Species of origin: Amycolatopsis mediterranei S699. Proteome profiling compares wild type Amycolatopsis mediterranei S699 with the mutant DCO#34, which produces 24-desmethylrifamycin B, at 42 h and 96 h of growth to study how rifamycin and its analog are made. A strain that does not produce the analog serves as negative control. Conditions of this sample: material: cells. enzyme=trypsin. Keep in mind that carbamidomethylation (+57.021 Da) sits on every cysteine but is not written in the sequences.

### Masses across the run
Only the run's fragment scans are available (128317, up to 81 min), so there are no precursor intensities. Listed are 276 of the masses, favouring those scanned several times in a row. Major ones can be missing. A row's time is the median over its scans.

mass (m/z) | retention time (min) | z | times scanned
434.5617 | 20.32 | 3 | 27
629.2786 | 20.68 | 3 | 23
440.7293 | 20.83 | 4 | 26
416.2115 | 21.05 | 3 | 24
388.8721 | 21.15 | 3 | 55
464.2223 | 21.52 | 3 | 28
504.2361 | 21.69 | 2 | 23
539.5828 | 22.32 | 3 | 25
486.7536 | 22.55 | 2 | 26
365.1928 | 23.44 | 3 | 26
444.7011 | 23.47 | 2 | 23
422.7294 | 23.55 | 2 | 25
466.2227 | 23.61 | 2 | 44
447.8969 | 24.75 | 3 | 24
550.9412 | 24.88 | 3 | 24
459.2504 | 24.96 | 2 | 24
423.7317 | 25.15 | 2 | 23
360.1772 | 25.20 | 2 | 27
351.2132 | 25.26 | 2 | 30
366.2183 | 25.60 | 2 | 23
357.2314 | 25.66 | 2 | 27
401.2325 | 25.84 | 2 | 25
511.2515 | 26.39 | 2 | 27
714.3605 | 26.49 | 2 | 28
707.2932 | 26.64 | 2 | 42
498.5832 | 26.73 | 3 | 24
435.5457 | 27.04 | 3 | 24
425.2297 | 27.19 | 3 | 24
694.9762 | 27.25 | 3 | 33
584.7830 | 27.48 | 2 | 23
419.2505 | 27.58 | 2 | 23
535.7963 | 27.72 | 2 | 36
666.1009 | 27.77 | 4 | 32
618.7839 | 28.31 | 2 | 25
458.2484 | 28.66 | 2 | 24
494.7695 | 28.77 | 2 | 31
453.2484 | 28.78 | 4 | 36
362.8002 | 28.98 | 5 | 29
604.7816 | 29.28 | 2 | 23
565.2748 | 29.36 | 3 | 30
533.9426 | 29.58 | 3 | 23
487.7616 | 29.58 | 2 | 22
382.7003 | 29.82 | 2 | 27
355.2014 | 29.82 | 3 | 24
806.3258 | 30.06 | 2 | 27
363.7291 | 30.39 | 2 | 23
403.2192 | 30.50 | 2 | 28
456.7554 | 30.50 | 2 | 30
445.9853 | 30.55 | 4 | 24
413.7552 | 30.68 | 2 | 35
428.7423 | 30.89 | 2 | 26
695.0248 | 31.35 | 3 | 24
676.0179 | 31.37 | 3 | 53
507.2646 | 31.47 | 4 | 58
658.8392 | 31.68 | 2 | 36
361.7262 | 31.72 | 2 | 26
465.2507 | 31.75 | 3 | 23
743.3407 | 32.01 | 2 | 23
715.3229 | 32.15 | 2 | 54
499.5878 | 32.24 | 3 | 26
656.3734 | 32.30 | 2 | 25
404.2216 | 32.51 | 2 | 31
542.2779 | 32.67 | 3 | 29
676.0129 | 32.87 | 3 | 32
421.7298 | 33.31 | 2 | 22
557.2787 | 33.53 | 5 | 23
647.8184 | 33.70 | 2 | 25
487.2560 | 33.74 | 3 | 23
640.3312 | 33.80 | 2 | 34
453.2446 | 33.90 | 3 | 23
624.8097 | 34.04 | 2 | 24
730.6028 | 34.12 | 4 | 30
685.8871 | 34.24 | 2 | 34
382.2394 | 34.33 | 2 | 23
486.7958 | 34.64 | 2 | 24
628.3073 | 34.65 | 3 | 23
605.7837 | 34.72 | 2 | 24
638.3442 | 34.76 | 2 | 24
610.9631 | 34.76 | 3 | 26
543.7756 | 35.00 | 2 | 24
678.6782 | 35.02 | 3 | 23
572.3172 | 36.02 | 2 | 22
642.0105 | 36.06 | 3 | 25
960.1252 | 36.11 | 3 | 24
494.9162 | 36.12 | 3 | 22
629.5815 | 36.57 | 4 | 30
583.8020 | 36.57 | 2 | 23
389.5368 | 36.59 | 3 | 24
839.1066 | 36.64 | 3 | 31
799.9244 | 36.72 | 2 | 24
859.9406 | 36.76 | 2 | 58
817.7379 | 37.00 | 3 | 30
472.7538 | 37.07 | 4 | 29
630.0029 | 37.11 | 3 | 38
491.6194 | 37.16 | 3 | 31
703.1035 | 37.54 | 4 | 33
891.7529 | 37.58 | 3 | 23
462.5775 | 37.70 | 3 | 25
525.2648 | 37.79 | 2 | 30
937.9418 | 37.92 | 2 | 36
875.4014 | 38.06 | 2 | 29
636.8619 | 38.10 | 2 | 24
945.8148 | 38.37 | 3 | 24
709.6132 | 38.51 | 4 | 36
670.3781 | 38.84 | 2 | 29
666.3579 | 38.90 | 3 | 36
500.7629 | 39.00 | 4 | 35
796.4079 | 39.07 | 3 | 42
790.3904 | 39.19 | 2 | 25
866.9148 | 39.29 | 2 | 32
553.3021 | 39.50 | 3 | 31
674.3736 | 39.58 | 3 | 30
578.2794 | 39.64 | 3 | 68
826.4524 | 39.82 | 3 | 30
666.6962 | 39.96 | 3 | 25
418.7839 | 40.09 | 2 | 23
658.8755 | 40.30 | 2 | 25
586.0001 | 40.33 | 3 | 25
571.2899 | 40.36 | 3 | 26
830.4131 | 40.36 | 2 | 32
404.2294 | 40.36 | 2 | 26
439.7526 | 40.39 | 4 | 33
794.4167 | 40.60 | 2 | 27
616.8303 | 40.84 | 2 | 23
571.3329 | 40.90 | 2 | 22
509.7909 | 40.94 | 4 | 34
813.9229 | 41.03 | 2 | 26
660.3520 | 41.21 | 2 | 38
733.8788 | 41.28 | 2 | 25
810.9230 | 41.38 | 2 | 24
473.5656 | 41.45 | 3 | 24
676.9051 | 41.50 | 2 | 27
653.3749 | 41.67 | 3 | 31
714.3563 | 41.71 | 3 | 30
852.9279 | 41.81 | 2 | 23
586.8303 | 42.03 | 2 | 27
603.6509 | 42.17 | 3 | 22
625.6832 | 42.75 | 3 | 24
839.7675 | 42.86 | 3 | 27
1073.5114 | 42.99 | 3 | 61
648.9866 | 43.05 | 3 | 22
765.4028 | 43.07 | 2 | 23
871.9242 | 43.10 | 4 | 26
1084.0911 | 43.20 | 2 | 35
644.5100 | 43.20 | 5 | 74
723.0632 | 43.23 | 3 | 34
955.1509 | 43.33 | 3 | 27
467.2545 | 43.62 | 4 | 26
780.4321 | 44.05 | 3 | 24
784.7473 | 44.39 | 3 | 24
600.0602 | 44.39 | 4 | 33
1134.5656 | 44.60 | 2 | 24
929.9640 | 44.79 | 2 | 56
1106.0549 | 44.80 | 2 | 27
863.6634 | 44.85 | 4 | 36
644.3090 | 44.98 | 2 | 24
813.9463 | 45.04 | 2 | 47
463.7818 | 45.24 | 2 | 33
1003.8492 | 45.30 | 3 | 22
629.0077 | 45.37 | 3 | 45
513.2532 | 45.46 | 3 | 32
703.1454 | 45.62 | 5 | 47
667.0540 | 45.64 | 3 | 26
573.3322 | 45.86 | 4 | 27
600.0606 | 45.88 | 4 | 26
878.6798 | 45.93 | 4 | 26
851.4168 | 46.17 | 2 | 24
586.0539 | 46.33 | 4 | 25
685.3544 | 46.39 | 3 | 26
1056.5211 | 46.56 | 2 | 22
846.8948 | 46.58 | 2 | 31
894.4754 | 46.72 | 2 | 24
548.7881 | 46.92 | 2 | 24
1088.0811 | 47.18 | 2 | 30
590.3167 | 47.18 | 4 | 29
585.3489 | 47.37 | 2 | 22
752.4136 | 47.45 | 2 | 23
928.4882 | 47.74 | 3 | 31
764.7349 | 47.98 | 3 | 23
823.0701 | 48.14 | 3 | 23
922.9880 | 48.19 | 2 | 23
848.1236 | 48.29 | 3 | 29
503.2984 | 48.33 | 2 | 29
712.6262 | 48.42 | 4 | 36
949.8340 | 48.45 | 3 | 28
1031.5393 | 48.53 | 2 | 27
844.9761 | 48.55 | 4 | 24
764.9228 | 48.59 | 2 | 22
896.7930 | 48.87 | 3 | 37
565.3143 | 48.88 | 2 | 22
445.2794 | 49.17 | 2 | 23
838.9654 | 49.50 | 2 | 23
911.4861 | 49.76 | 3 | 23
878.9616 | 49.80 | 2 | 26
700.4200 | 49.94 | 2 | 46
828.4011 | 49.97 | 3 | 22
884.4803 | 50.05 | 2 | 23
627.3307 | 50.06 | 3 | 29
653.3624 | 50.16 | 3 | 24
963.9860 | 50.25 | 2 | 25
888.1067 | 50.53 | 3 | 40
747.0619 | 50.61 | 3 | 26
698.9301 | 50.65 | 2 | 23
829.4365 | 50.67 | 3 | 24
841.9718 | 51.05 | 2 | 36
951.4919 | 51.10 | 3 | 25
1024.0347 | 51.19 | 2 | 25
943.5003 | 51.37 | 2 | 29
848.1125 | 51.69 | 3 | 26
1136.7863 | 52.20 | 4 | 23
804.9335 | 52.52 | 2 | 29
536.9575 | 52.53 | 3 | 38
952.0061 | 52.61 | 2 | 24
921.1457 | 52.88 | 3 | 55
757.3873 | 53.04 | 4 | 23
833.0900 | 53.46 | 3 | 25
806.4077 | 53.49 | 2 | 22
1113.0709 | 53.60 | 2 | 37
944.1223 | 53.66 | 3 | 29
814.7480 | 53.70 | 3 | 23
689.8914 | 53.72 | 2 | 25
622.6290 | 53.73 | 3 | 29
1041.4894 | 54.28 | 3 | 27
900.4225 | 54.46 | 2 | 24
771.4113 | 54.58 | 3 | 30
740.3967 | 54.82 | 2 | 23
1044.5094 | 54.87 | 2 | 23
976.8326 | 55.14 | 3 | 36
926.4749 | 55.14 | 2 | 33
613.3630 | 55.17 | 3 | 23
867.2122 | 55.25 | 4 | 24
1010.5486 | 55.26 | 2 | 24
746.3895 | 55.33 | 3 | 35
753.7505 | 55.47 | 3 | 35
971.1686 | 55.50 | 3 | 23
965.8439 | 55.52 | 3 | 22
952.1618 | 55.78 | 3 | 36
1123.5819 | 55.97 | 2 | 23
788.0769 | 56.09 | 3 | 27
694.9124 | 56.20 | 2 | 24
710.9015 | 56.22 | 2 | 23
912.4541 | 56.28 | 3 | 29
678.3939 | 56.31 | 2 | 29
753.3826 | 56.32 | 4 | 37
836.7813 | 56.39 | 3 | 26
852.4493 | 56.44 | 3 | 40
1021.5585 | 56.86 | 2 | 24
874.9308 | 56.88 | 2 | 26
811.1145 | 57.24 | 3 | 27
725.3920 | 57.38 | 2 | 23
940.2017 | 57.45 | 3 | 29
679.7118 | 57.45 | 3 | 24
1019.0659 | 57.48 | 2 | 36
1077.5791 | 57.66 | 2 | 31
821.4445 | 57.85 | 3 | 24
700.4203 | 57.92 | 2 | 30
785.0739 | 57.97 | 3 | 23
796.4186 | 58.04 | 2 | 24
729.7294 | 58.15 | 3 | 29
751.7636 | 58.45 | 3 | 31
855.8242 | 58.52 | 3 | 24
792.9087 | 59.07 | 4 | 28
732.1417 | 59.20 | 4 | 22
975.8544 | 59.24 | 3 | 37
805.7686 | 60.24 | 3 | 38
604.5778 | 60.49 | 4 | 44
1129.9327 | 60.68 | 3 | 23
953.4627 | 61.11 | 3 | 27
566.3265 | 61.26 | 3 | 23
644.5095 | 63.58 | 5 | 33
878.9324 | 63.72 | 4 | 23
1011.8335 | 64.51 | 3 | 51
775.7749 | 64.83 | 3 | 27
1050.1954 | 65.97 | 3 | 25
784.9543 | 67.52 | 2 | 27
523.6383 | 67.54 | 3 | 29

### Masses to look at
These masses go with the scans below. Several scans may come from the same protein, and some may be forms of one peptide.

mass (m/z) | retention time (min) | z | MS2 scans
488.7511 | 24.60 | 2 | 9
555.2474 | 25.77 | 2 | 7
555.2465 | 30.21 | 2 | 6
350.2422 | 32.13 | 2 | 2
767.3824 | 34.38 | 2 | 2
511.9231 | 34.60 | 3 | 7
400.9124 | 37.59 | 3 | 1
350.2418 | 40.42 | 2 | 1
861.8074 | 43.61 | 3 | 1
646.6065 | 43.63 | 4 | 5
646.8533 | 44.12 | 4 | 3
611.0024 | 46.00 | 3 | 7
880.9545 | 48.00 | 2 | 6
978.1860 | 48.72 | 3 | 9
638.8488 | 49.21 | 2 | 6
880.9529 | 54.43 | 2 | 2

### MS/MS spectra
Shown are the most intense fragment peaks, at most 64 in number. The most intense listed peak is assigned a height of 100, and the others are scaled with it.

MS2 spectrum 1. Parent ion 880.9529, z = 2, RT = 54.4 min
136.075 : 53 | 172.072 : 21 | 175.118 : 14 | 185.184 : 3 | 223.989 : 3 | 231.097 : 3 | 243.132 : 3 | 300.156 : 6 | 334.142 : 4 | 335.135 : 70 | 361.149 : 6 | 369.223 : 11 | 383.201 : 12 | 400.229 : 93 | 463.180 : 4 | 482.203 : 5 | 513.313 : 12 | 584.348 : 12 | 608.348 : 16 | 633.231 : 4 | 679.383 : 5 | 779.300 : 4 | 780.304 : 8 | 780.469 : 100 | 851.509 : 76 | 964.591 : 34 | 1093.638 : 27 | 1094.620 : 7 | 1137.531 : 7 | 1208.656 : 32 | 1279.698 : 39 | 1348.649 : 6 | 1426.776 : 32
Fragment annotation:
- 175.118: y1 +R
- 400.229: y3 +PQ
- 513.313: y4 +I
- 584.348: y5 +A
- 780.469: y7 +PV
- 851.509: y8 +A
- 964.591: y9 +I
- 1093.638: y10 +E
- 1208.656: y11 +D
- 1279.698: y12 +A
- 1426.776: y13 +F
- 172.072: b2 +NG
- 335.135: b3 +Y
- 482.203: b4 +F
- 383.201: y3-NH3
- 779.300: b7-H2O
- 243.132: int EI
- 334.142: int FAD
- 463.180: int FADE
- 136.075: imm Y
Ranked matches:
  NGYFADEIAPVAIPQR (0.99)

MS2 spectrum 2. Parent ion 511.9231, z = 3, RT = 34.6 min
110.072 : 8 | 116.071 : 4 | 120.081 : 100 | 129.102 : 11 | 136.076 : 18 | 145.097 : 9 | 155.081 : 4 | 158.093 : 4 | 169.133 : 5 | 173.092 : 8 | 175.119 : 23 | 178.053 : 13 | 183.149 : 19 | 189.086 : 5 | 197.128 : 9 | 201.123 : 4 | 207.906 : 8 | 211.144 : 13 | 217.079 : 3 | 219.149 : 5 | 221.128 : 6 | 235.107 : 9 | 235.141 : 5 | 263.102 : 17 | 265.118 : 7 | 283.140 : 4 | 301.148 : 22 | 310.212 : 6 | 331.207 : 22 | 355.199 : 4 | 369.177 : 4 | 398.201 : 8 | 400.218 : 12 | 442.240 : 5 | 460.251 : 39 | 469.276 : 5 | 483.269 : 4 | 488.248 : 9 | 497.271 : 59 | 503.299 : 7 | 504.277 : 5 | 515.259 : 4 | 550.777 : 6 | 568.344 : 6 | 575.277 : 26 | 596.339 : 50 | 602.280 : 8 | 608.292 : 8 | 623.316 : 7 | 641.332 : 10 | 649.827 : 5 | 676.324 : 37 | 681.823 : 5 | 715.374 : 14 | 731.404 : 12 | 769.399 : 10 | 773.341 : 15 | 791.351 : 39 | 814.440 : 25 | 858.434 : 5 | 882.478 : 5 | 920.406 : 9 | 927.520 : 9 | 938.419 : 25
Fragment annotation:
- 175.119: y1 +R
- 331.207: y3 +GV
- 460.251: y4 +E
- 575.277: y5 +D
- 676.324: y6 +T
- 791.351: y7 +D
- 938.419: y8 +F
- 301.148: b3 +KGD
- 398.201: b4 +P
- 497.271: b5 +V
- 596.339: b6 +V
- 858.434: b8 +FD
- 602.280: b11++ +TDE
- 158.093: y1-NH3
- 442.240: y4-H2O
- 773.341: y7-H2O
- 920.406: y8-H2O
- 283.140: b3-H2O
- 469.276: a5
- 568.344: a6
- 169.133: int PV-CO
- 189.086: int DT-CO
- 197.128: int PV
- 217.079: int DT
- 235.107: int FD-CO
- 263.102: int FD
- 369.177: int GDPV
- 120.081: imm F
Ranked matches:
  KGDPVVFDTDEGVR (0.99)
Probable co-eluting peptide: ATFDAM[+15.9949]IQHTVER, 3+, precursor 512.25. Ions: b2 173.092, y4 504.277, y5 641.332, y6 769.399, y7 882.478

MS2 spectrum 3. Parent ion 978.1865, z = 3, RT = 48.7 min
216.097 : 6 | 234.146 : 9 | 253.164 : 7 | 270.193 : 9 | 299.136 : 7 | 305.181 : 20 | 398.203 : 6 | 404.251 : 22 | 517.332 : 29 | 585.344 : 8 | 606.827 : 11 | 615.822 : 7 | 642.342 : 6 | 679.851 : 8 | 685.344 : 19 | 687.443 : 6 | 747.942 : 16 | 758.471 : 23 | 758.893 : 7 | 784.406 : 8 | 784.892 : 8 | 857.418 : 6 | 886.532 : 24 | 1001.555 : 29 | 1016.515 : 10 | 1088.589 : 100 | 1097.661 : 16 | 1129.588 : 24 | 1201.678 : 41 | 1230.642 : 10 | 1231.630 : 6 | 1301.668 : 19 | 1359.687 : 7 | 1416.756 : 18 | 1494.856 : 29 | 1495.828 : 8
Fragment annotation:
- 234.146: y2 +SK
- 305.181: y3 +A
- 404.251: y4 +V
- 517.332: y5 +I
- 687.443: y7 +AV
- 758.471: y8 +A
- 886.532: y10 +GA
- 1001.555: y11 +D
- 1088.589: y12 +S
- 1201.678: y13 +I
- 1416.756: y15 +SQ
- 270.193: b2 +LR
- 585.344: b5 +PAF
- 1016.515: b10
- 1129.588: b11 +I
- 1230.642: b12 +T
- 615.822: b12++
- 1301.668: b13 +A
- 679.851: b14++ +G
- 758.893: b16++ +SA
- 253.164: b2-NH3
- 606.827: b12-H2O++
- 642.342: b13-H2O++
- 857.418: b18-H2O++
- 216.097: int SQ
Ranked matches:
  LRPAFASDGTITAGSASQISDGAAAVIVASK (0.99)

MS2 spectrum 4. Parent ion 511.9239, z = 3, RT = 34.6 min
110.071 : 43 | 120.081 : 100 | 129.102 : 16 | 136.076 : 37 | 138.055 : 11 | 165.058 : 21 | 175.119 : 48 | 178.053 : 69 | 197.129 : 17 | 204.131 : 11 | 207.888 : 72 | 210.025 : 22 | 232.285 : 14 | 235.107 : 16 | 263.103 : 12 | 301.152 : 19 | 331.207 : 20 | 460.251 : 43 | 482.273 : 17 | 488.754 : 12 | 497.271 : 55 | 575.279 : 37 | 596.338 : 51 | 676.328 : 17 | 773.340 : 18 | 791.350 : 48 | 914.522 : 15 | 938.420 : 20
The same precursor as scan 2 and at about the same time. Shared peaks include scan 2's b6, y1, y3, y4, y5, y6, y7 and y8.
Fragment annotation:
- 175.119: y1 +R
- 331.207: y3 +GV
- 460.251: y4 +E
- 575.279: y5 +D
- 676.328: y6 +T
- 791.350: y7 +D
- 938.420: y8 +F
- 301.152: b3 +KGD
- 497.271: b5 +PV
- 596.338: b6 +V
- 773.340: y7-H2O
- 197.129: int PV
- 235.107: int FD-CO
- 263.103: int FD
- 120.081: imm F
Ranked matches:
  KGDPVVFDTDEGVR (0.99)

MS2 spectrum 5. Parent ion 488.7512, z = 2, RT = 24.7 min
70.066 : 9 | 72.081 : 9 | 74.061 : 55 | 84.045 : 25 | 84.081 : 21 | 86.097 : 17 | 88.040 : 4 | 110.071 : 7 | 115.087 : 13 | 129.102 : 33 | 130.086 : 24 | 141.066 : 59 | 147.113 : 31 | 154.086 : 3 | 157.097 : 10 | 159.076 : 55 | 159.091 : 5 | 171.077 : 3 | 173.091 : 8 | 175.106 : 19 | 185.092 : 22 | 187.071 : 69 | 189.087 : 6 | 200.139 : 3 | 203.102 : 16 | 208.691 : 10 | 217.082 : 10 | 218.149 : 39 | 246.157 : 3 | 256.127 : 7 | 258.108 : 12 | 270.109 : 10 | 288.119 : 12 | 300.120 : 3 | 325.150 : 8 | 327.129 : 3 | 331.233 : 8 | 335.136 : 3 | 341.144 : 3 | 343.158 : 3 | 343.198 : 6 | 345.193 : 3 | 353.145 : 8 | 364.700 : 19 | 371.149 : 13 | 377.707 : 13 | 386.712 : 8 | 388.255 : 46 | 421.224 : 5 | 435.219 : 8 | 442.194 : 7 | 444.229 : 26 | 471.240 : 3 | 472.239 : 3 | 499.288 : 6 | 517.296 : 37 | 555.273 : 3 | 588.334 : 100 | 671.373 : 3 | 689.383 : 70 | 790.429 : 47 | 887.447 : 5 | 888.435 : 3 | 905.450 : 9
Fragment annotation:
- 147.113: y1 +K
- 218.149: y2 +A
- 331.233: y3 +L
- 388.255: y4 +G
- 517.296: y5 +E
- 588.334: y6 +A
- 689.383: y7 +T
- 345.193: y7++
- 790.429: y8 +T
- 905.450: y9 +D
- 187.071: b2 +AD
- 288.119: b3 +T
- 129.102: y1-H2O
- 130.086: y1-NH3
- 200.139: y2-H2O
- 499.288: y5-H2O
- 671.373: y7-H2O
- 386.712: y8-H2O++
- 887.447: y9-H2O
- 888.435: y9-NH3
- 444.229: y9-H2O++
- 270.109: b3-H2O
- 442.194: b5-H2O
- 159.076: a2
- 173.091: int TA
- 175.106: int TT-CO
- 185.092: int TT-H2O
- 189.087: int DT-CO
- 203.102: int TT
- 217.082: int DT
- 258.108: int AEG
- 74.061: imm T
- 84.045: imm E-H2O
- 84.081: imm K-NH3
- 86.097: imm L/I
- 88.040: imm D
Ranked matches:
  ADTTAEGLAK (0.99)

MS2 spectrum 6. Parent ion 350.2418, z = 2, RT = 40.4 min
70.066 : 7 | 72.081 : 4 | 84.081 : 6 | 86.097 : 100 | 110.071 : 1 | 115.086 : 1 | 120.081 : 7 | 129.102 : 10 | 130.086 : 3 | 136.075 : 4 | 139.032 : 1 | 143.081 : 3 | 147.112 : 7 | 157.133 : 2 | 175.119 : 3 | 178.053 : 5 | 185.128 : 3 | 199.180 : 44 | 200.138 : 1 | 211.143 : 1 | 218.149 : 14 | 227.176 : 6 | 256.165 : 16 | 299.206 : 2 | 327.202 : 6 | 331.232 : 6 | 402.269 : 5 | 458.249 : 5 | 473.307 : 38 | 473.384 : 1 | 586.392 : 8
Fragment annotation:
- 147.112: y1 +K
- 218.149: y2 +A
- 331.232: y3 +L
- 402.269: y4 +A
- 473.307: y5 +A
- 586.392: y6 +L
- 227.176: b2 +IL
- 129.102: y1-H2O
- 130.086: y1-NH3
- 200.138: y2-H2O
- 199.180: a2
- 115.086: int AA-CO
- 143.081: int AA
- 157.133: int LA-CO
- 185.128: int LA
- 256.165: int LAA
- 327.202: int AALA
- 84.081: imm K-NH3
- 86.097: imm L/I
Ranked matches:
  ILAALAK (0.60)
  LIAALAK (0.35)
Mass alone cannot separate the I and L versions.

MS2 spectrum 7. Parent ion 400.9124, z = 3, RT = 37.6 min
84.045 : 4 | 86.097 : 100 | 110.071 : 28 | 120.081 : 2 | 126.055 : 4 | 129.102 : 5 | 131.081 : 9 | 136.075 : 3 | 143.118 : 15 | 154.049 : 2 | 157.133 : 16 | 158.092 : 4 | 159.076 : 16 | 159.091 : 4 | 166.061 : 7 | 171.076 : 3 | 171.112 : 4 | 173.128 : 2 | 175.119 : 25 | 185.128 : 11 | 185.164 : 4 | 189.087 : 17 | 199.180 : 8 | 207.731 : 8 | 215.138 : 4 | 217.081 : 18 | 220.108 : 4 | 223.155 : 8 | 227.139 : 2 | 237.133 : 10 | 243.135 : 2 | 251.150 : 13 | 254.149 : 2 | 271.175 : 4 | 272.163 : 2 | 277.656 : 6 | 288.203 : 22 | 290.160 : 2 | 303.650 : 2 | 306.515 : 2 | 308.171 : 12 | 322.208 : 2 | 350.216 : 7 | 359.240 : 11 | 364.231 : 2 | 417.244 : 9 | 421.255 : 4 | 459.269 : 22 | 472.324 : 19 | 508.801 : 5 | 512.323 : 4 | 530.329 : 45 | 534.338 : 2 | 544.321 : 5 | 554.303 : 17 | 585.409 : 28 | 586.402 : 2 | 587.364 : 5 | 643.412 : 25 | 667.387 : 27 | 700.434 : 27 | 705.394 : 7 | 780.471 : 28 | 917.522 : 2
Fragment annotation:
- 175.119: y1 +R
- 288.203: y2 +L
- 417.244: y3 +E
- 554.303: y4 +H
- 277.656: y4++
- 667.387: y5 +I
- 780.471: y6 +L
- 917.522: y7 +H
- 459.269: y7++
- 306.515: y7+++
- 508.801: y8++ +V
- 544.321: y9++ +A
- 185.128: b2 +LA
- 421.255: b4 +VH
- 534.338: b5 +L
- 158.092: y1-NH3
- 271.175: y2-NH3
- 157.133: a2
- 143.118: int AV-CO
- 171.112: int AV
- 215.138: int EL-CO
- 223.155: int HL-CO
- 237.133: int VH
- 243.135: int EL
- 251.150: int HL
- 308.171: int AVH
- 350.216: int VHL
- 364.231: int HLI
- 84.045: imm E-H2O
- 86.097: imm L/I
- 110.071: imm H
Ranked matches:
  LAVHLIHELR (0.99)

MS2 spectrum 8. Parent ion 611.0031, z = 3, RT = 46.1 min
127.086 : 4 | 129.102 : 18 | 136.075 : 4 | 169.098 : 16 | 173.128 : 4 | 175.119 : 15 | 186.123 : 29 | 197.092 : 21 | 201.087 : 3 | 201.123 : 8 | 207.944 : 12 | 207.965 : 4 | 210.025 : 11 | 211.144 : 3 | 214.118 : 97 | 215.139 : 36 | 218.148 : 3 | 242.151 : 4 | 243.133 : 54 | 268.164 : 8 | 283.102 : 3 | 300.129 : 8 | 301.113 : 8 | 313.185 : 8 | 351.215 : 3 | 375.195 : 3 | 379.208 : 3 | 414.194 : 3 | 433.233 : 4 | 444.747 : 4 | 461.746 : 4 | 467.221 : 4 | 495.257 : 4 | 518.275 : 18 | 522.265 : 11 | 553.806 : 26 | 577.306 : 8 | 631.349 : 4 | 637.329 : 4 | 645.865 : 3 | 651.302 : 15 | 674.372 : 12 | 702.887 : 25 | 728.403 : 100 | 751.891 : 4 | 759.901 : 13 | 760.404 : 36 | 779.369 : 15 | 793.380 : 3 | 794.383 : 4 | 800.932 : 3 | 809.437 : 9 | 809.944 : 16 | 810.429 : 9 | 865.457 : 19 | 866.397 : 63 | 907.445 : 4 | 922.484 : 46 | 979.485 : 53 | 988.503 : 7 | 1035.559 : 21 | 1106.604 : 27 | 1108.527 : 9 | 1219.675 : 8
Fragment annotation:
- 175.119: y1 +R
- 631.349: y7
- 728.403: y8 +P
- 865.457: y9 +H
- 433.233: y9++
- 922.484: y10 +G
- 461.746: y10++
- 1035.559: y11 +L
- 1106.604: y12 +A
- 553.806: y12++
- 1219.675: y13 +I
- 645.865: y14++ +A
- 674.372: y15++ +G
- 702.887: y16++ +G
- 759.901: y17++ +N
- 809.437: y18++ +V
- 214.118: b2 +VN
- 313.185: b3 +V
- 800.932: y18-NH3++
- 197.092: b2-NH3
- 467.221: b5-NH3
- 186.123: a2
- 211.144: int PI
- 242.151: int GAI
- 268.164: int PIG
- 300.129: int NGGA
- 379.208: int ALGH
- 809.944: y18++ isotope
Ranked matches:
  VNVNGGAIALGHPIGASGAR (0.99)
Probable co-eluting peptide: LEISQEFAER, 2+, precursor 611.31. Ions: b2 243.133, y3 375.195, y4 522.265, y6 779.369, y7 866.397, y8 979.485, y9 1108.527

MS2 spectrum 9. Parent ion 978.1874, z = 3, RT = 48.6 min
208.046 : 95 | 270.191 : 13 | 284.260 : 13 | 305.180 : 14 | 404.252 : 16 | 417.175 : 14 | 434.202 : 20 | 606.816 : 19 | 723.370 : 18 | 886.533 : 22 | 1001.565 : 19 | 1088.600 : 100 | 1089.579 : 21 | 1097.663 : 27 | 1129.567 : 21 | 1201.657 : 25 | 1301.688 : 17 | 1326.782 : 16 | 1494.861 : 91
The same precursor as scan 3 and at about the same time. The peaks in common include that scan's b2, b13, y3, y4, y10, y11, y12 and y13.
Fragment annotation:
- 305.180: y3 +ASK
- 404.252: y4 +V
- 886.533: y10
- 1001.565: y11 +D
- 1088.600: y12 +S
- 1201.657: y13 +I
- 270.191: b2 +LR
- 1301.688: b13
- 723.370: b15++ +GS
- 606.816: b12-H2O++
Ranked matches:
  LRPAFASDGTITAGSASQISDGAAAVIVASK (0.90)

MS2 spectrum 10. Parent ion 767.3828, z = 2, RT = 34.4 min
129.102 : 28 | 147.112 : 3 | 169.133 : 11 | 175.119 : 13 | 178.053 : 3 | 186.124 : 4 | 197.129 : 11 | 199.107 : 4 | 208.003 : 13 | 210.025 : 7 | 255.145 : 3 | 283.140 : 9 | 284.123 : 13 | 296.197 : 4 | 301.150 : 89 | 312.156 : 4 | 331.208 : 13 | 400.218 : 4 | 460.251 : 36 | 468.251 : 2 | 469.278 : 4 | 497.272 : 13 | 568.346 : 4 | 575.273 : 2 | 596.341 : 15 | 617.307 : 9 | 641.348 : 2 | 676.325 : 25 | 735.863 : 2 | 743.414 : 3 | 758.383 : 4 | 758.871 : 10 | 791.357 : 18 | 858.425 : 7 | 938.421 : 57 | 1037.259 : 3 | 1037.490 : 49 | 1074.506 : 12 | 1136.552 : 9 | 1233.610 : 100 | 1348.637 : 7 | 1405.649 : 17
The same neutral mass as scan 4, at another charge and at about the same time. The peaks in common include that scan's b6, y1, y3, y4, y5, y6, y7 and y8.
Fragment annotation:
- 175.119: y1 +R
- 331.208: y3 +GV
- 460.251: y4 +E
- 575.273: y5 +D
- 676.325: y6 +T
- 791.357: y7 +D
- 938.421: y8 +F
- 1037.490: y9 +V
- 1136.552: y10 +V
- 1233.610: y11 +P
- 617.307: y11++
- 1348.637: y12 +D
- 1405.649: y13 +G
- 186.124: b2 +KG
- 301.150: b3 +D
- 497.272: b5 +PV
- 596.341: b6 +V
- 743.414: b7 +F
- 1074.506: b10 +DTD
- 283.140: b3-H2O
- 284.123: b3-NH3
- 469.278: a5
- 568.346: a6
- 758.871: parent-NH3++
- 169.133: int PV-CO
- 197.129: int PV
- 296.197: int PVV
- 312.156: int DPV
Ranked matches:
  KGDPVVFDTDEGVR (0.99)

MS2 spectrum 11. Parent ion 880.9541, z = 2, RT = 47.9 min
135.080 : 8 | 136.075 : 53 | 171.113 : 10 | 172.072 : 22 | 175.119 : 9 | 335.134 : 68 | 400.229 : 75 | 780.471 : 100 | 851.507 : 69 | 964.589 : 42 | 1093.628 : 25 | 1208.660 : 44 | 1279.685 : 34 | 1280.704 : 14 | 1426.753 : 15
Same precursor as scan 1, but 6 min earlier. The peaks in common include scan 1's y3, y7, y8, y9, y10, y11, y12 and y13.
Fragment annotation:
- 175.119: y1 +R
- 400.229: y3 +PQ
- 780.471: y7
- 851.507: y8 +A
- 964.589: y9 +I
- 1093.628: y10 +E
- 1208.660: y11 +D
- 1279.685: y12 +A
- 1426.753: y13 +F
- 172.072: b2 +NG
- 335.134: b3 +Y
- 171.113: int VA
- 136.075: imm Y
Ranked matches:
  NGYFADEIAPVAIPQR (0.99)

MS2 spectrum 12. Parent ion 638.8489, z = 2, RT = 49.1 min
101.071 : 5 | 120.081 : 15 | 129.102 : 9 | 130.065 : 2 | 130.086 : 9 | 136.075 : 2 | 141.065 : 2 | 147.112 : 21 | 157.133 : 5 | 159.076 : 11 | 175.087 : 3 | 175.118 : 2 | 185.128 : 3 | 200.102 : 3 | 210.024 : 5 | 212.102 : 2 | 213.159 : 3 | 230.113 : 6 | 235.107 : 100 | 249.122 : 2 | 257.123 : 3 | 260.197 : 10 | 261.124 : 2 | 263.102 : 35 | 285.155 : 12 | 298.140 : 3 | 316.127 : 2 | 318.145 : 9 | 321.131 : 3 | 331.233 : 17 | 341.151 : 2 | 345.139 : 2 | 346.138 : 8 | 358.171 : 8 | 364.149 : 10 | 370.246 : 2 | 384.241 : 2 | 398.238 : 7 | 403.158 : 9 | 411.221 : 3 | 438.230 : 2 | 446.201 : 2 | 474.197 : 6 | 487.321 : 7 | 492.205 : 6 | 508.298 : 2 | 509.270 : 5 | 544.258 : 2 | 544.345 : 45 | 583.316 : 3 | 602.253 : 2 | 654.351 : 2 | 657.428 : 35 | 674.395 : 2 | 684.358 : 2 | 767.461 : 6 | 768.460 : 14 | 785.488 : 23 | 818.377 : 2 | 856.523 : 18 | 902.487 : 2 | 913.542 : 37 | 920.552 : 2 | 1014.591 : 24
Fragment annotation:
- 147.112: y1 +K
- 260.197: y2 +I
- 331.233: y3 +A
- 487.321: y5 +GV
- 544.345: y6 +G
- 657.428: y7 +L
- 785.488: y8 +Q
- 856.523: y9 +A
- 913.542: y10 +G
- 1014.591: y11 +T
- 263.102: b2 +DF
- 364.149: b3 +T
- 492.205: b5 +GA
- 129.102: y1-H2O
- 130.086: y1-NH3
- 768.460: y8-NH3
- 346.138: b3-H2O
- 403.158: b4-H2O
- 474.197: b5-H2O
- 602.253: b6-H2O
- 235.107: a2
- 141.065: int TG-H2O
- 157.133: int AI-CO
- 159.076: int TG
- 185.128: int AI
- 200.102: int AQ
- 212.102: int TGA-H2O
- 230.113: int TGA
- 249.122: int FT
- 257.123: int GAQ
- 285.155: int GGVA
- 358.171: int TGAQ
- 101.071: imm Q
- 120.081: imm F
Ranked matches:
  DFTGAQLGGVAIK (0.99)

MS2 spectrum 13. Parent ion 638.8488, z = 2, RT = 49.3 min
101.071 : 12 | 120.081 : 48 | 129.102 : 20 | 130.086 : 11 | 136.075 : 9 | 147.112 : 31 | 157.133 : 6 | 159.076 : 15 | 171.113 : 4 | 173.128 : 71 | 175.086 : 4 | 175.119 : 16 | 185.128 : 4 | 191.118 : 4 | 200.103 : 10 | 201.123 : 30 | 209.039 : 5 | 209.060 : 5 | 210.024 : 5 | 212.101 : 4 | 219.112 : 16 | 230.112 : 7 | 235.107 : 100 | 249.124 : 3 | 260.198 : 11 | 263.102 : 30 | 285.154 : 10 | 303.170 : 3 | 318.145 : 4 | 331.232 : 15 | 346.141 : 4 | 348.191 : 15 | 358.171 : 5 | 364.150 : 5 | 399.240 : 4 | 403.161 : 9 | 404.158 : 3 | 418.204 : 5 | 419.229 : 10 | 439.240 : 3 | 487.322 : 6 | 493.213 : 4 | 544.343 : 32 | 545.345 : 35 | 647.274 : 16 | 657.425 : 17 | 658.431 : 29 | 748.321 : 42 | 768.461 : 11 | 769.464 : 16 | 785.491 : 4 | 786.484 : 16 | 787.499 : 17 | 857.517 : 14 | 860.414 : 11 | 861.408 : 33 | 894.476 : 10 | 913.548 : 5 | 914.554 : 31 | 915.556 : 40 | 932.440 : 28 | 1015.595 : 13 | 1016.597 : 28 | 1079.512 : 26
Same precursor as scan 12 and at about the same time. The peaks in common include scan 12's y1, y2, y3, y5, y6, y7, y8 and y10.
Fragment annotation:
- 147.112: y1 +K
- 260.198: y2 +I
- 331.232: y3 +A
- 487.322: y5 +GV
- 544.343: y6 +G
- 657.425: y7 +L
- 785.491: y8 +Q
- 913.548: y10 +GA
- 263.102: b2 +DF
- 364.150: b3 +T
- 129.102: y1-H2O
- 130.086: y1-NH3
- 768.461: y8-NH3
- 346.141: b3-H2O
- 403.161: b4-H2O
- 235.107: a2
- 212.101: int TGA-H2O
- 230.112: int TGA
- 285.154: int GGVA
- 358.171: int TGAQ
- 101.071: imm Q
- 120.081: imm F
Ranked matches:
  DFTGAQLGGVAIK (0.99)

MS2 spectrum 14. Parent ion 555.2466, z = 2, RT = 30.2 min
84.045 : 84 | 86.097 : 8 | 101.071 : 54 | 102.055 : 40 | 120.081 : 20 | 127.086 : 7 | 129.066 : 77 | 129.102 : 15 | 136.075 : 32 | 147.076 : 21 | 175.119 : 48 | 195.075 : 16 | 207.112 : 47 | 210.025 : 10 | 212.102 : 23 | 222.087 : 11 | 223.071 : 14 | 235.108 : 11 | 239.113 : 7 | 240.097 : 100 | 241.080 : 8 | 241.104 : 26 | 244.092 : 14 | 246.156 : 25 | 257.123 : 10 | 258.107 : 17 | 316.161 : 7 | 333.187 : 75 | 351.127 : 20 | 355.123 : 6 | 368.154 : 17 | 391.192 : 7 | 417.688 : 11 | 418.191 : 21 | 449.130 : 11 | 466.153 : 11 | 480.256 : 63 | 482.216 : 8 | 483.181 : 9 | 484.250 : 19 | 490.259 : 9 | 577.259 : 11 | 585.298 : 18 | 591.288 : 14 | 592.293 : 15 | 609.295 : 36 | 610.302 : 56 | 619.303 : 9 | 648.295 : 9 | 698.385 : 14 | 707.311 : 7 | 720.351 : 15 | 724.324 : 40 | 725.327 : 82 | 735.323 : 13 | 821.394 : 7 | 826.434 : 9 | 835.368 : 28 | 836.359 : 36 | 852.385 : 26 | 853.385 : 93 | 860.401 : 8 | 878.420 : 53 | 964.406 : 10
Fragment annotation:
- 175.119: y1 +R
- 246.156: y2 +A
- 333.187: y3 +S
- 480.256: y4 +F
- 609.295: y5 +E
- 724.324: y6 +D
- 852.385: y7 +Q
- 258.107: b2 +EQ
- 316.161: y3-NH3
- 591.288: y5-H2O
- 417.688: y7-H2O++
- 240.097: b2-H2O
- 241.080: b2-NH3
- 368.154: b3-H2O
- 483.181: b4-H2O
- 102.055: a1
- 84.045: imm E-H2O
- 101.071: imm Q
- 120.081: imm F
Ranked matches:
  EQQDEFSAR (0.99)

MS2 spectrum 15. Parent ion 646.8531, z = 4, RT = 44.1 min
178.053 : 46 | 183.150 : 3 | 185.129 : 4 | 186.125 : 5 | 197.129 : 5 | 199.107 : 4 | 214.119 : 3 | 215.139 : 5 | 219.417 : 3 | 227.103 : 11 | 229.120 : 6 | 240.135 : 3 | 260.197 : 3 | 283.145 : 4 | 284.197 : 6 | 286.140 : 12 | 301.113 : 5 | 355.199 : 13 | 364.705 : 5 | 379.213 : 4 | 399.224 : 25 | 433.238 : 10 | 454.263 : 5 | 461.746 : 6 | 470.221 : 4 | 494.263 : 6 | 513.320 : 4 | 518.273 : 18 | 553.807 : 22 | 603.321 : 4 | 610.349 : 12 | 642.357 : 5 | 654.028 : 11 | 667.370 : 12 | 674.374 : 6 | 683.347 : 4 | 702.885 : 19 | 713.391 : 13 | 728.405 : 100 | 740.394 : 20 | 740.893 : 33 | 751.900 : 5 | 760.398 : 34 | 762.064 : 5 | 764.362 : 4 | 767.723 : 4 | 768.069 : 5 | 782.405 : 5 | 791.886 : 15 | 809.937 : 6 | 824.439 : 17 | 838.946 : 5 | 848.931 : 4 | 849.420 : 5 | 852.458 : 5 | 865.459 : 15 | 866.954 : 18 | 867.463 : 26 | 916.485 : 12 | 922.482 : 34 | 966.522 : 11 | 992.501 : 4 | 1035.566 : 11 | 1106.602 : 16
Against scan 8, the neutral mass is about 753.40 Da heavier. The peaks in common include that scan's y9++, y10, y10++, y11, y12, y12++, y15++ and y16++.
Fragment annotation:
- 518.273: y6
- 728.405: y8 +PI
- 364.705: y8++
- 865.459: y9 +H
- 433.238: y9++
- 922.482: y10 +G
- 461.746: y10++
- 1035.566: y11 +L
- 1106.602: y12 +A
- 553.807: y12++
- 610.349: y13++ +I
- 674.374: y15++ +GA
- 702.885: y16++ +G
- 760.398: y17++ +N[+0.9840]
- 809.937: y18++ +V
- 866.954: y19++ +N
- 916.485: y20++ +V
- 654.028: y21+++ +K
- 767.723: y24+++ +DPE
- 824.439: y26+++ +GL
- 284.197: b3 +LGL
- 399.224: b4 +D
- 966.522: b9
- 683.347: b14++
- 751.900: y17-NH3++
- 642.357: parent-H2O++++
- 185.129: int AI
- 186.125: int VN-CO
- 199.107: int PE-CO
- 214.119: int VN
- 227.103: int PE
- 229.120: int LD
- 286.140: int GLD
- 301.113: int N[+0.9840]GGA
- 355.199: int PEK
- 454.263: int PEKV
- 470.221: int DPEK
- 867.463: y19++ isotope
Ranked matches:
  LGLDPEKVNVN[+0.9840]GGAIALGHPIGASGAR (0.99)

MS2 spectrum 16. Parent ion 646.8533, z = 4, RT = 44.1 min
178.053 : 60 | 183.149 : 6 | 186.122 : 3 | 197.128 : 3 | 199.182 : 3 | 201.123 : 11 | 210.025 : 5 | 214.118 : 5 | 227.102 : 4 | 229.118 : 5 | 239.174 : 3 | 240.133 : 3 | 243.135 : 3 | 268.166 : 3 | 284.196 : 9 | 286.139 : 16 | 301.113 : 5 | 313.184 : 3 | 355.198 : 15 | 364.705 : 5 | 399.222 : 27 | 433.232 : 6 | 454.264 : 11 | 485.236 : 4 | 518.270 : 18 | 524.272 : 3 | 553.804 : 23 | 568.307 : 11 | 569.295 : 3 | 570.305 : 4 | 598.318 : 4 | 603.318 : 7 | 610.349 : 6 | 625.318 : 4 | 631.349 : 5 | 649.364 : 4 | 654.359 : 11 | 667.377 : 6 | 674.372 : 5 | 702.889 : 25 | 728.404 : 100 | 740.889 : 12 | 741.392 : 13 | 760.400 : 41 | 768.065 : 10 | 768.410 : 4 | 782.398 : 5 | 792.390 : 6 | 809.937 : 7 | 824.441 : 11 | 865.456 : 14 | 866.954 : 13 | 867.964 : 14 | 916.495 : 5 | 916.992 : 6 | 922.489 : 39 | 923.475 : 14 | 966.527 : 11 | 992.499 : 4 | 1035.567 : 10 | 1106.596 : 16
Same precursor as scan 15 and at about the same time. Recurring here: that scan's y13++, y15++, y16++, y17++, y18++, y19++, y20++ and y26+++.
Fragment annotation:
- 518.270: y6
- 631.349: y7 +I
- 728.404: y8 +P
- 364.705: y8++
- 865.456: y9 +H
- 433.232: y9++
- 922.489: y10 +G
- 1035.567: y11 +L
- 1106.596: y12 +A
- 553.804: y12++
- 610.349: y13++ +I
- 674.372: y15++ +GA
- 702.889: y16++ +G
- 760.400: y17++ +N[+0.9840]
- 809.937: y18++ +V
- 866.954: y19++ +N
- 916.495: y20++ +V
- 824.441: y26+++
- 284.196: b3 +LGL
- 399.222: b4 +D
- 625.318: b6 +PE
- 966.527: b9 +KVN
- 186.122: int VN-CO
- 201.123: int LD-CO
- 214.118: int VN
- 227.102: int PE
- 229.118: int LD
- 268.166: int PIG
- 286.139: int GLD
- 301.113: int N[+0.9840]GGA
- 313.184: int VNV
- 355.198: int PEK
- 454.264: int PEKV
- 568.307: int PEKVN
- 667.377: int PEKVNV
- 916.992: y20++ isotope
Ranked matches:
  LGLDPEKVNVN[+0.9840]GGAIALGHPIGASGAR (0.99)

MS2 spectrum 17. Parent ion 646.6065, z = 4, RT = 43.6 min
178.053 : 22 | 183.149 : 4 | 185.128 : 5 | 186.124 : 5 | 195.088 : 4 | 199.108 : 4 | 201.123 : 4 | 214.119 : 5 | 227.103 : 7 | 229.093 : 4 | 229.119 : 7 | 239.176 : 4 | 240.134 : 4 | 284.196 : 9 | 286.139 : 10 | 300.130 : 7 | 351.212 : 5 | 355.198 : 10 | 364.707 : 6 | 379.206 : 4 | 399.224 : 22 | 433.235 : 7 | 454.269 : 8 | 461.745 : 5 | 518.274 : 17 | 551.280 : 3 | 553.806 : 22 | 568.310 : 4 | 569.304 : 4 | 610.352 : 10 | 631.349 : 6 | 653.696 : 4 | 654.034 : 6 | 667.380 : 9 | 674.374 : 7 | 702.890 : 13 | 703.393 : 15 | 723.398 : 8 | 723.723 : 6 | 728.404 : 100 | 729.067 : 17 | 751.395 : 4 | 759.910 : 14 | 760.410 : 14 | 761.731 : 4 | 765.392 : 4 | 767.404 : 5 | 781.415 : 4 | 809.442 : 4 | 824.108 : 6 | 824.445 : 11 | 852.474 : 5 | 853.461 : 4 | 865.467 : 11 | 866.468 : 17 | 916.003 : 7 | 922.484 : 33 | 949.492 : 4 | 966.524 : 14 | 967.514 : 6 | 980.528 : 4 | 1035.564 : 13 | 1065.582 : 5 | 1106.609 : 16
Compared with scan 15, this peptide measures about 0.99 Da lighter. Shared peaks include that scan's y10, y10++, y11, y12, y12++, y13++, y15++ and y16++. Moved by the same mass, divided by the ion's charge: scan 15's y17++ to 759.910, y18++ to 809.442, y19++ to 866.468, y20++ to 916.003, y21+++ to 653.696.
Fragment annotation:
- 518.274: y6
- 631.349: y7 +I
- 728.404: y8 +P
- 364.707: y8++
- 865.467: y9 +H
- 433.235: y9++
- 922.484: y10 +G
- 461.745: y10++
- 1035.564: y11 +L
- 1106.609: y12 +A
- 553.806: y12++
- 610.352: y13++ +I
- 674.374: y15++ +GA
- 702.890: y16++ +G
- 759.910: y17++ +N
- 809.442: y18++ +V
- 866.468: y19++ +N
- 916.003: y20++ +V
- 653.696: y21+++ +K
- 729.067: y23+++ +PE
- 767.404: y24+++ +D
- 824.108: y26+++ +GL
- 284.196: b3 +LGL
- 399.224: b4 +D
- 852.474: b8
- 966.524: b9 +N
- 1065.582: b10 +V
- 751.395: y17-NH3++
- 949.492: b9-NH3
- 185.128: int AI
- 186.124: int VN-CO
- 195.088: int GH
- 199.108: int PE-CO
- 201.123: int LD-CO
- 214.119: int VN
- 227.103: int PE
- 229.093: int NGG
- 229.119: int LD
- 286.139: int GLD
- 300.130: int NGGA
- 355.198: int PEK
- 379.206: int ALGH
- 454.269: int PEKV
- 568.310: int PEKVN
- 667.380: int PEKVNV
- 654.034: y21+++ isotope
- 703.393: y16++ isotope
- 760.410: y17++ isotope
- 824.445: y26+++ isotope
Ranked matches:
  LGLDPEKVNVNGGAIALGHPIGASGAR (0.99)

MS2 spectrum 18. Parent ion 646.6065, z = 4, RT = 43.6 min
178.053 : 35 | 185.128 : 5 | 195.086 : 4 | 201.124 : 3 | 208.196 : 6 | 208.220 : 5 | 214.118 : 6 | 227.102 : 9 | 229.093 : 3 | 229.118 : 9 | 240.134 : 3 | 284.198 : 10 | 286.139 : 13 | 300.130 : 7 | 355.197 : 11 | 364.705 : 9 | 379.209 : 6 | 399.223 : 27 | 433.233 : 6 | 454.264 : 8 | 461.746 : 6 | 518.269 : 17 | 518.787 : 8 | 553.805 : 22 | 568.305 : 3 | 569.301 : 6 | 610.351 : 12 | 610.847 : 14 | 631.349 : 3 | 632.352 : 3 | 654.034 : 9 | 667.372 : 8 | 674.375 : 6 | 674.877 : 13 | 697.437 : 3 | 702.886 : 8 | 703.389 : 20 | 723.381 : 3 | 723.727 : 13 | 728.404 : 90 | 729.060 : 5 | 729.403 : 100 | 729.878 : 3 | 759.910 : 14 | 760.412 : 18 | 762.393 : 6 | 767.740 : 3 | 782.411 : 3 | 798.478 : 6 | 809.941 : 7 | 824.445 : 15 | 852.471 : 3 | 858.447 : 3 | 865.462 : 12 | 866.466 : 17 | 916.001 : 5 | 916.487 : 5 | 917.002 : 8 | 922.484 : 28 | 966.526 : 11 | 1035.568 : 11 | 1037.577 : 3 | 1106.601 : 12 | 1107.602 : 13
Same precursor as scan 17 and at about the same time. Recurring here: scan 17's y12++, y13++, y15++, y16++, y17++, y19++, y20++ and y23+++.
Fragment annotation:
- 518.269: y6
- 631.349: y7 +I
- 728.404: y8 +P
- 364.705: y8++
- 865.462: y9 +H
- 433.233: y9++
- 922.484: y10 +G
- 461.746: y10++
- 1035.568: y11 +L
- 1106.601: y12 +A
- 553.805: y12++
- 610.351: y13++ +I
- 674.375: y15++ +GA
- 702.886: y16++ +G
- 759.910: y17++ +N
- 866.466: y19++ +NV
- 916.001: y20++ +V
- 729.060: y23+++ +PEK
- 284.198: b3 +LGL
- 399.223: b4 +D
- 852.471: b8
- 966.526: b9 +N
- 185.128: int AI
- 195.086: int GH
- 201.124: int LD-CO
- 214.118: int VN
- 227.102: int PE
- 229.093: int NGG
- 229.118: int LD
- 286.139: int GLD
- 300.130: int NGGA
- 355.197: int PEK
- 379.209: int ALGH
- 454.264: int PEKV
- 568.305: int PEKVN
- 667.372: int PEKVNV
- 610.847: y13++ isotope
- 760.412: y17++ isotope
- 1107.602: y12 isotope
Ranked matches:
  LGLDPEKVNVNGGAIALGHPIGASGAR (0.99)

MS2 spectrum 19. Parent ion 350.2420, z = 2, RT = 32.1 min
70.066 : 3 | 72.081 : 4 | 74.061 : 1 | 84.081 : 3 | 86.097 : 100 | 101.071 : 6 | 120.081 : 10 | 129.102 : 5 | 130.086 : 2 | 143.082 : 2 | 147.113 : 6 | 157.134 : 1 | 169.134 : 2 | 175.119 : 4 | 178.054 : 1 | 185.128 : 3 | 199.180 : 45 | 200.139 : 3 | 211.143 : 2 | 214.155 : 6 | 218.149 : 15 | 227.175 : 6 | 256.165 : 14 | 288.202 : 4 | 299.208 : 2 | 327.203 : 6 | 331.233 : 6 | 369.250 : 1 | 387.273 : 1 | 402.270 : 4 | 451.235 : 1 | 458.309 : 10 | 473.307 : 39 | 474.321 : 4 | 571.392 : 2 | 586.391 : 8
Fragment annotation:
- 147.113: y1 +K
- 218.149: y2 +A
- 331.233: y3 +L
- 402.270: y4 +A
- 473.307: y5 +A
- 586.391: y6 +L
- 227.175: b2 +IL
- 369.250: b4 +AA
- 129.102: y1-H2O
- 130.086: y1-NH3
- 200.139: y2-H2O
- 199.180: a2
- 143.082: int AA
- 157.134: int LA-CO
- 185.128: int LA
- 256.165: int LAA
- 327.203: int AALA
- 84.081: imm K-NH3
- 86.097: imm L/I
Ranked matches:
  ILAALAK (0.60)
  LIAALAK (0.35)
Mass alone cannot separate the I and L versions.

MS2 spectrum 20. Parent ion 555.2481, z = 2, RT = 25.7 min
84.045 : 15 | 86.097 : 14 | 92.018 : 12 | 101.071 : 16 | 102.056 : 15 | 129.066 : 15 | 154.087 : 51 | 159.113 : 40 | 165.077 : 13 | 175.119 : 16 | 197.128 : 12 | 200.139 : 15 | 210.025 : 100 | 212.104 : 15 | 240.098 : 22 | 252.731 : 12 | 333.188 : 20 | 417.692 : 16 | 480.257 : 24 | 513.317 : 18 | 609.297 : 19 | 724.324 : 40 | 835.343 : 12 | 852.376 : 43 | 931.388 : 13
The same precursor as scan 14, but 4 min earlier. The peaks in common include scan 14's y1, y3, y4, y5, y6 and y7.
Fragment annotation:
- 175.119: y1 +R
- 333.188: y3 +SA
- 480.257: y4 +F
- 609.297: y5 +E
- 724.324: y6 +D
- 852.376: y7 +Q
- 417.692: y7-H2O++
- 240.098: b2-H2O
- 102.056: a1
- 84.045: imm E-H2O
- 101.071: imm Q
Ranked matches:
  EQQDEFSAR (0.99)

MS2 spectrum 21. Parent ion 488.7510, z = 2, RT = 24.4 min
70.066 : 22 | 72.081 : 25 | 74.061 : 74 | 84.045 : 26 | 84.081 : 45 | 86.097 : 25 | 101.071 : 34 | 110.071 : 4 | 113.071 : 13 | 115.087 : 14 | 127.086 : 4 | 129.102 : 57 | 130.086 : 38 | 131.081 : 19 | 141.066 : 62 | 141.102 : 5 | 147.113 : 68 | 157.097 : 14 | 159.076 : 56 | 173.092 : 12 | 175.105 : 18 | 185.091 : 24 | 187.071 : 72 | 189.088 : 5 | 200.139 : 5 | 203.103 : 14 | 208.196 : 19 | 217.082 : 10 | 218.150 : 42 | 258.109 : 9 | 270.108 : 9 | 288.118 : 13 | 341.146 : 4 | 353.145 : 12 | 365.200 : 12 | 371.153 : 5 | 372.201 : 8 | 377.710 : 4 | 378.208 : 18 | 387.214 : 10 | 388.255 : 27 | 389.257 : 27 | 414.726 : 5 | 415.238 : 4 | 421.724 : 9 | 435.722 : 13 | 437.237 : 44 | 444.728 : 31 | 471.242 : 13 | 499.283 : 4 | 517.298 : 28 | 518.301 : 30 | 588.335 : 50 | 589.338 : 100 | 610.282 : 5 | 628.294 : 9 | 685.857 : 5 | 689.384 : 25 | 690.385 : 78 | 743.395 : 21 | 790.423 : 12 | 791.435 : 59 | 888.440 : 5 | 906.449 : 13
Same precursor as scan 5 and at about the same time. Recurring here: that scan's b3, y1, y2, y4, y5, y6, y7 and y8.
Fragment annotation:
- 147.113: y1 +K
- 218.150: y2 +A
- 388.255: y4 +GL
- 517.298: y5 +E
- 588.335: y6 +A
- 689.384: y7 +T
- 790.423: y8 +T
- 187.071: b2 +AD
- 288.118: b3 +T
- 129.102: y1-H2O
- 130.086: y1-NH3
- 200.139: y2-H2O
- 499.283: y5-H2O
- 270.108: b3-H2O
- 371.153: b4-H2O
- 159.076: a2
- 258.109: int AEG
- 74.061: imm T
- 84.045: imm E-H2O
- 84.081: imm K-NH3
- 86.097: imm L/I
Ranked matches:
  ADTTAEGLAK (0.99)

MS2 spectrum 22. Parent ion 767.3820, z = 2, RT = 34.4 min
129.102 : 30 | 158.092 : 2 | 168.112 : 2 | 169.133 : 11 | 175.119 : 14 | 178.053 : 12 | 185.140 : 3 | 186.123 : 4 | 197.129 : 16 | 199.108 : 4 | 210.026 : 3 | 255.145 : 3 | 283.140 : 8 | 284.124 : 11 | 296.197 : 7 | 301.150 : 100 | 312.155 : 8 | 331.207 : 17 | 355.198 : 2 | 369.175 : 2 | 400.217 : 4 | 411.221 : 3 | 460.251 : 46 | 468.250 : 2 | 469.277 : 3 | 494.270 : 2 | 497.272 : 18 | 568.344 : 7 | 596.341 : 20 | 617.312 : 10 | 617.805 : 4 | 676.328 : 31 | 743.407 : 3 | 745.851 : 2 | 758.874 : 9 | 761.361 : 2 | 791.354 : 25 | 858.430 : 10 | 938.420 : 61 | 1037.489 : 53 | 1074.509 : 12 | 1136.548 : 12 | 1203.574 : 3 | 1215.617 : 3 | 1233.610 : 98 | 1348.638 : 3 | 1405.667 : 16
Same neutral mass as scan 4, in a different charge state and at about the same time. The peaks in common include that scan's b5, b6, y1, y3, y4, y6, y7 and y8.
Fragment annotation:
- 175.119: y1 +R
- 331.207: y3 +GV
- 460.251: y4 +E
- 676.328: y6 +TD
- 791.354: y7 +D
- 938.420: y8 +F
- 1037.489: y9 +V
- 1136.548: y10 +V
- 1233.610: y11 +P
- 617.312: y11++
- 1348.638: y12 +D
- 1405.667: y13 +G
- 186.123: b2 +KG
- 301.150: b3 +D
- 497.272: b5 +PV
- 596.341: b6 +V
- 743.407: b7 +F
- 858.430: b8 +D
- 1074.509: b10 +TD
- 158.092: y1-NH3
- 168.112: b2-H2O
- 283.140: b3-H2O
- 284.124: b3-NH3
- 469.277: a5
- 568.344: a6
- 758.874: parent-NH3++
- 169.133: int PV-CO
- 197.129: int PV
- 296.197: int PVV
- 312.155: int DPV
- 369.175: int GDPV
- 411.221: int DPVV
Ranked matches:
  KGDPVVFDTDEGVR (0.99)

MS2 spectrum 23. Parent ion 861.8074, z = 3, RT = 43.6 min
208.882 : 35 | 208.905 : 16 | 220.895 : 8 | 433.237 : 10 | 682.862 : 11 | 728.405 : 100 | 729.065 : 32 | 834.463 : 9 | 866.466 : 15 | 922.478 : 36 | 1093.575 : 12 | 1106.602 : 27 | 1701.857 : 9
Same neutral mass as scan 17, in a different charge state and at about the same time. Shared peaks include that scan's y8, y9++, y10, y12 and y19++.
Fragment annotation:
- 728.405: y8
- 433.237: y9++ +H
- 922.478: y10 +G
- 1106.602: y12 +AL
- 866.466: y19++
- 682.862: b14++
- 834.463: b8-H2O
Ranked matches:
  LGLDPEKVNVNGGAIALGHPIGASGAR (0.60)

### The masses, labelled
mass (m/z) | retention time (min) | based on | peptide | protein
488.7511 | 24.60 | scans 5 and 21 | ADTTAEGLAK | Probable acetyl-CoA acetyltransferase (A0A9R0U702)
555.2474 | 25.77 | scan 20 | EQQDEFSAR | Probable acetyl-CoA acetyltransferase (A0A9R0U702)
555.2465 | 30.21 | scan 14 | EQQDEFSAR | Probable acetyl-CoA acetyltransferase (A0A9R0U702)
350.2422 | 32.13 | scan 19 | ILAALAK (I or L uncertain) | Probable acetyl-CoA acetyltransferase (A0A9R0U702)
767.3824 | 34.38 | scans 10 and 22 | KGDPVVFDTDEGVR | Probable acetyl-CoA acetyltransferase (A0A9R0U702)
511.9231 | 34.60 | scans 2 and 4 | KGDPVVFDTDEGVR | Probable acetyl-CoA acetyltransferase (A0A9R0U702)
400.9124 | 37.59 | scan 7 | LAVHLIHELR | Probable acetyl-CoA acetyltransferase (A0A9R0U702)
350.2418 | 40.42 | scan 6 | ILAALAK (I or L uncertain) | Probable acetyl-CoA acetyltransferase (A0A9R0U702)
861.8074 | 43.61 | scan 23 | LGLDPEKVNVNGGAIALGHPIGASGAR (uncertain) | Probable acetyl-CoA acetyltransferase (A0A9R0U702), if the peptide is right
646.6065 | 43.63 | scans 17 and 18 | LGLDPEKVNVNGGAIALGHPIGASGAR | Probable acetyl-CoA acetyltransferase (A0A9R0U702)
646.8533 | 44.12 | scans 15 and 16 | LGLDPEKVNVN[+0.9840]GGAIALGHPIGASGAR | Probable acetyl-CoA acetyltransferase (A0A9R0U702)
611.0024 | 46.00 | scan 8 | VNVNGGAIALGHPIGASGAR | Probable acetyl-CoA acetyltransferase (A0A9R0U702)
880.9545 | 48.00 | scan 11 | NGYFADEIAPVAIPQR | Probable acetyl-CoA acetyltransferase (A0A9R0U702)
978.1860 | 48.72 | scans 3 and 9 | LRPAFASDGTITAGSASQISDGAAAVIVASK | Probable acetyl-CoA acetyltransferase (A0A9R0U702)
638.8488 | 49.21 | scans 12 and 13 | DFTGAQLGGVAIK | Probable acetyl-CoA acetyltransferase (A0A9R0U702)
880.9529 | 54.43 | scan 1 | NGYFADEIAPVAIPQR | Probable acetyl-CoA acetyltransferase (A0A9R0U702)

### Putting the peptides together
- Scans 1, 2, 3, 4, 5, 6, 7, 8, 9, 10, 11, 12, 13, 14, 15, 16, 17, 18, 19, 20, 21 and 22: 10 peptides of Probable acetyl-CoA acetyltransferase (RAM_08015, A0A9R0U702). These scans cover residues 23-35, 173-181, 192-262, 297-303 and 331-367 of its 395 residues. Scan 23 may belong here too.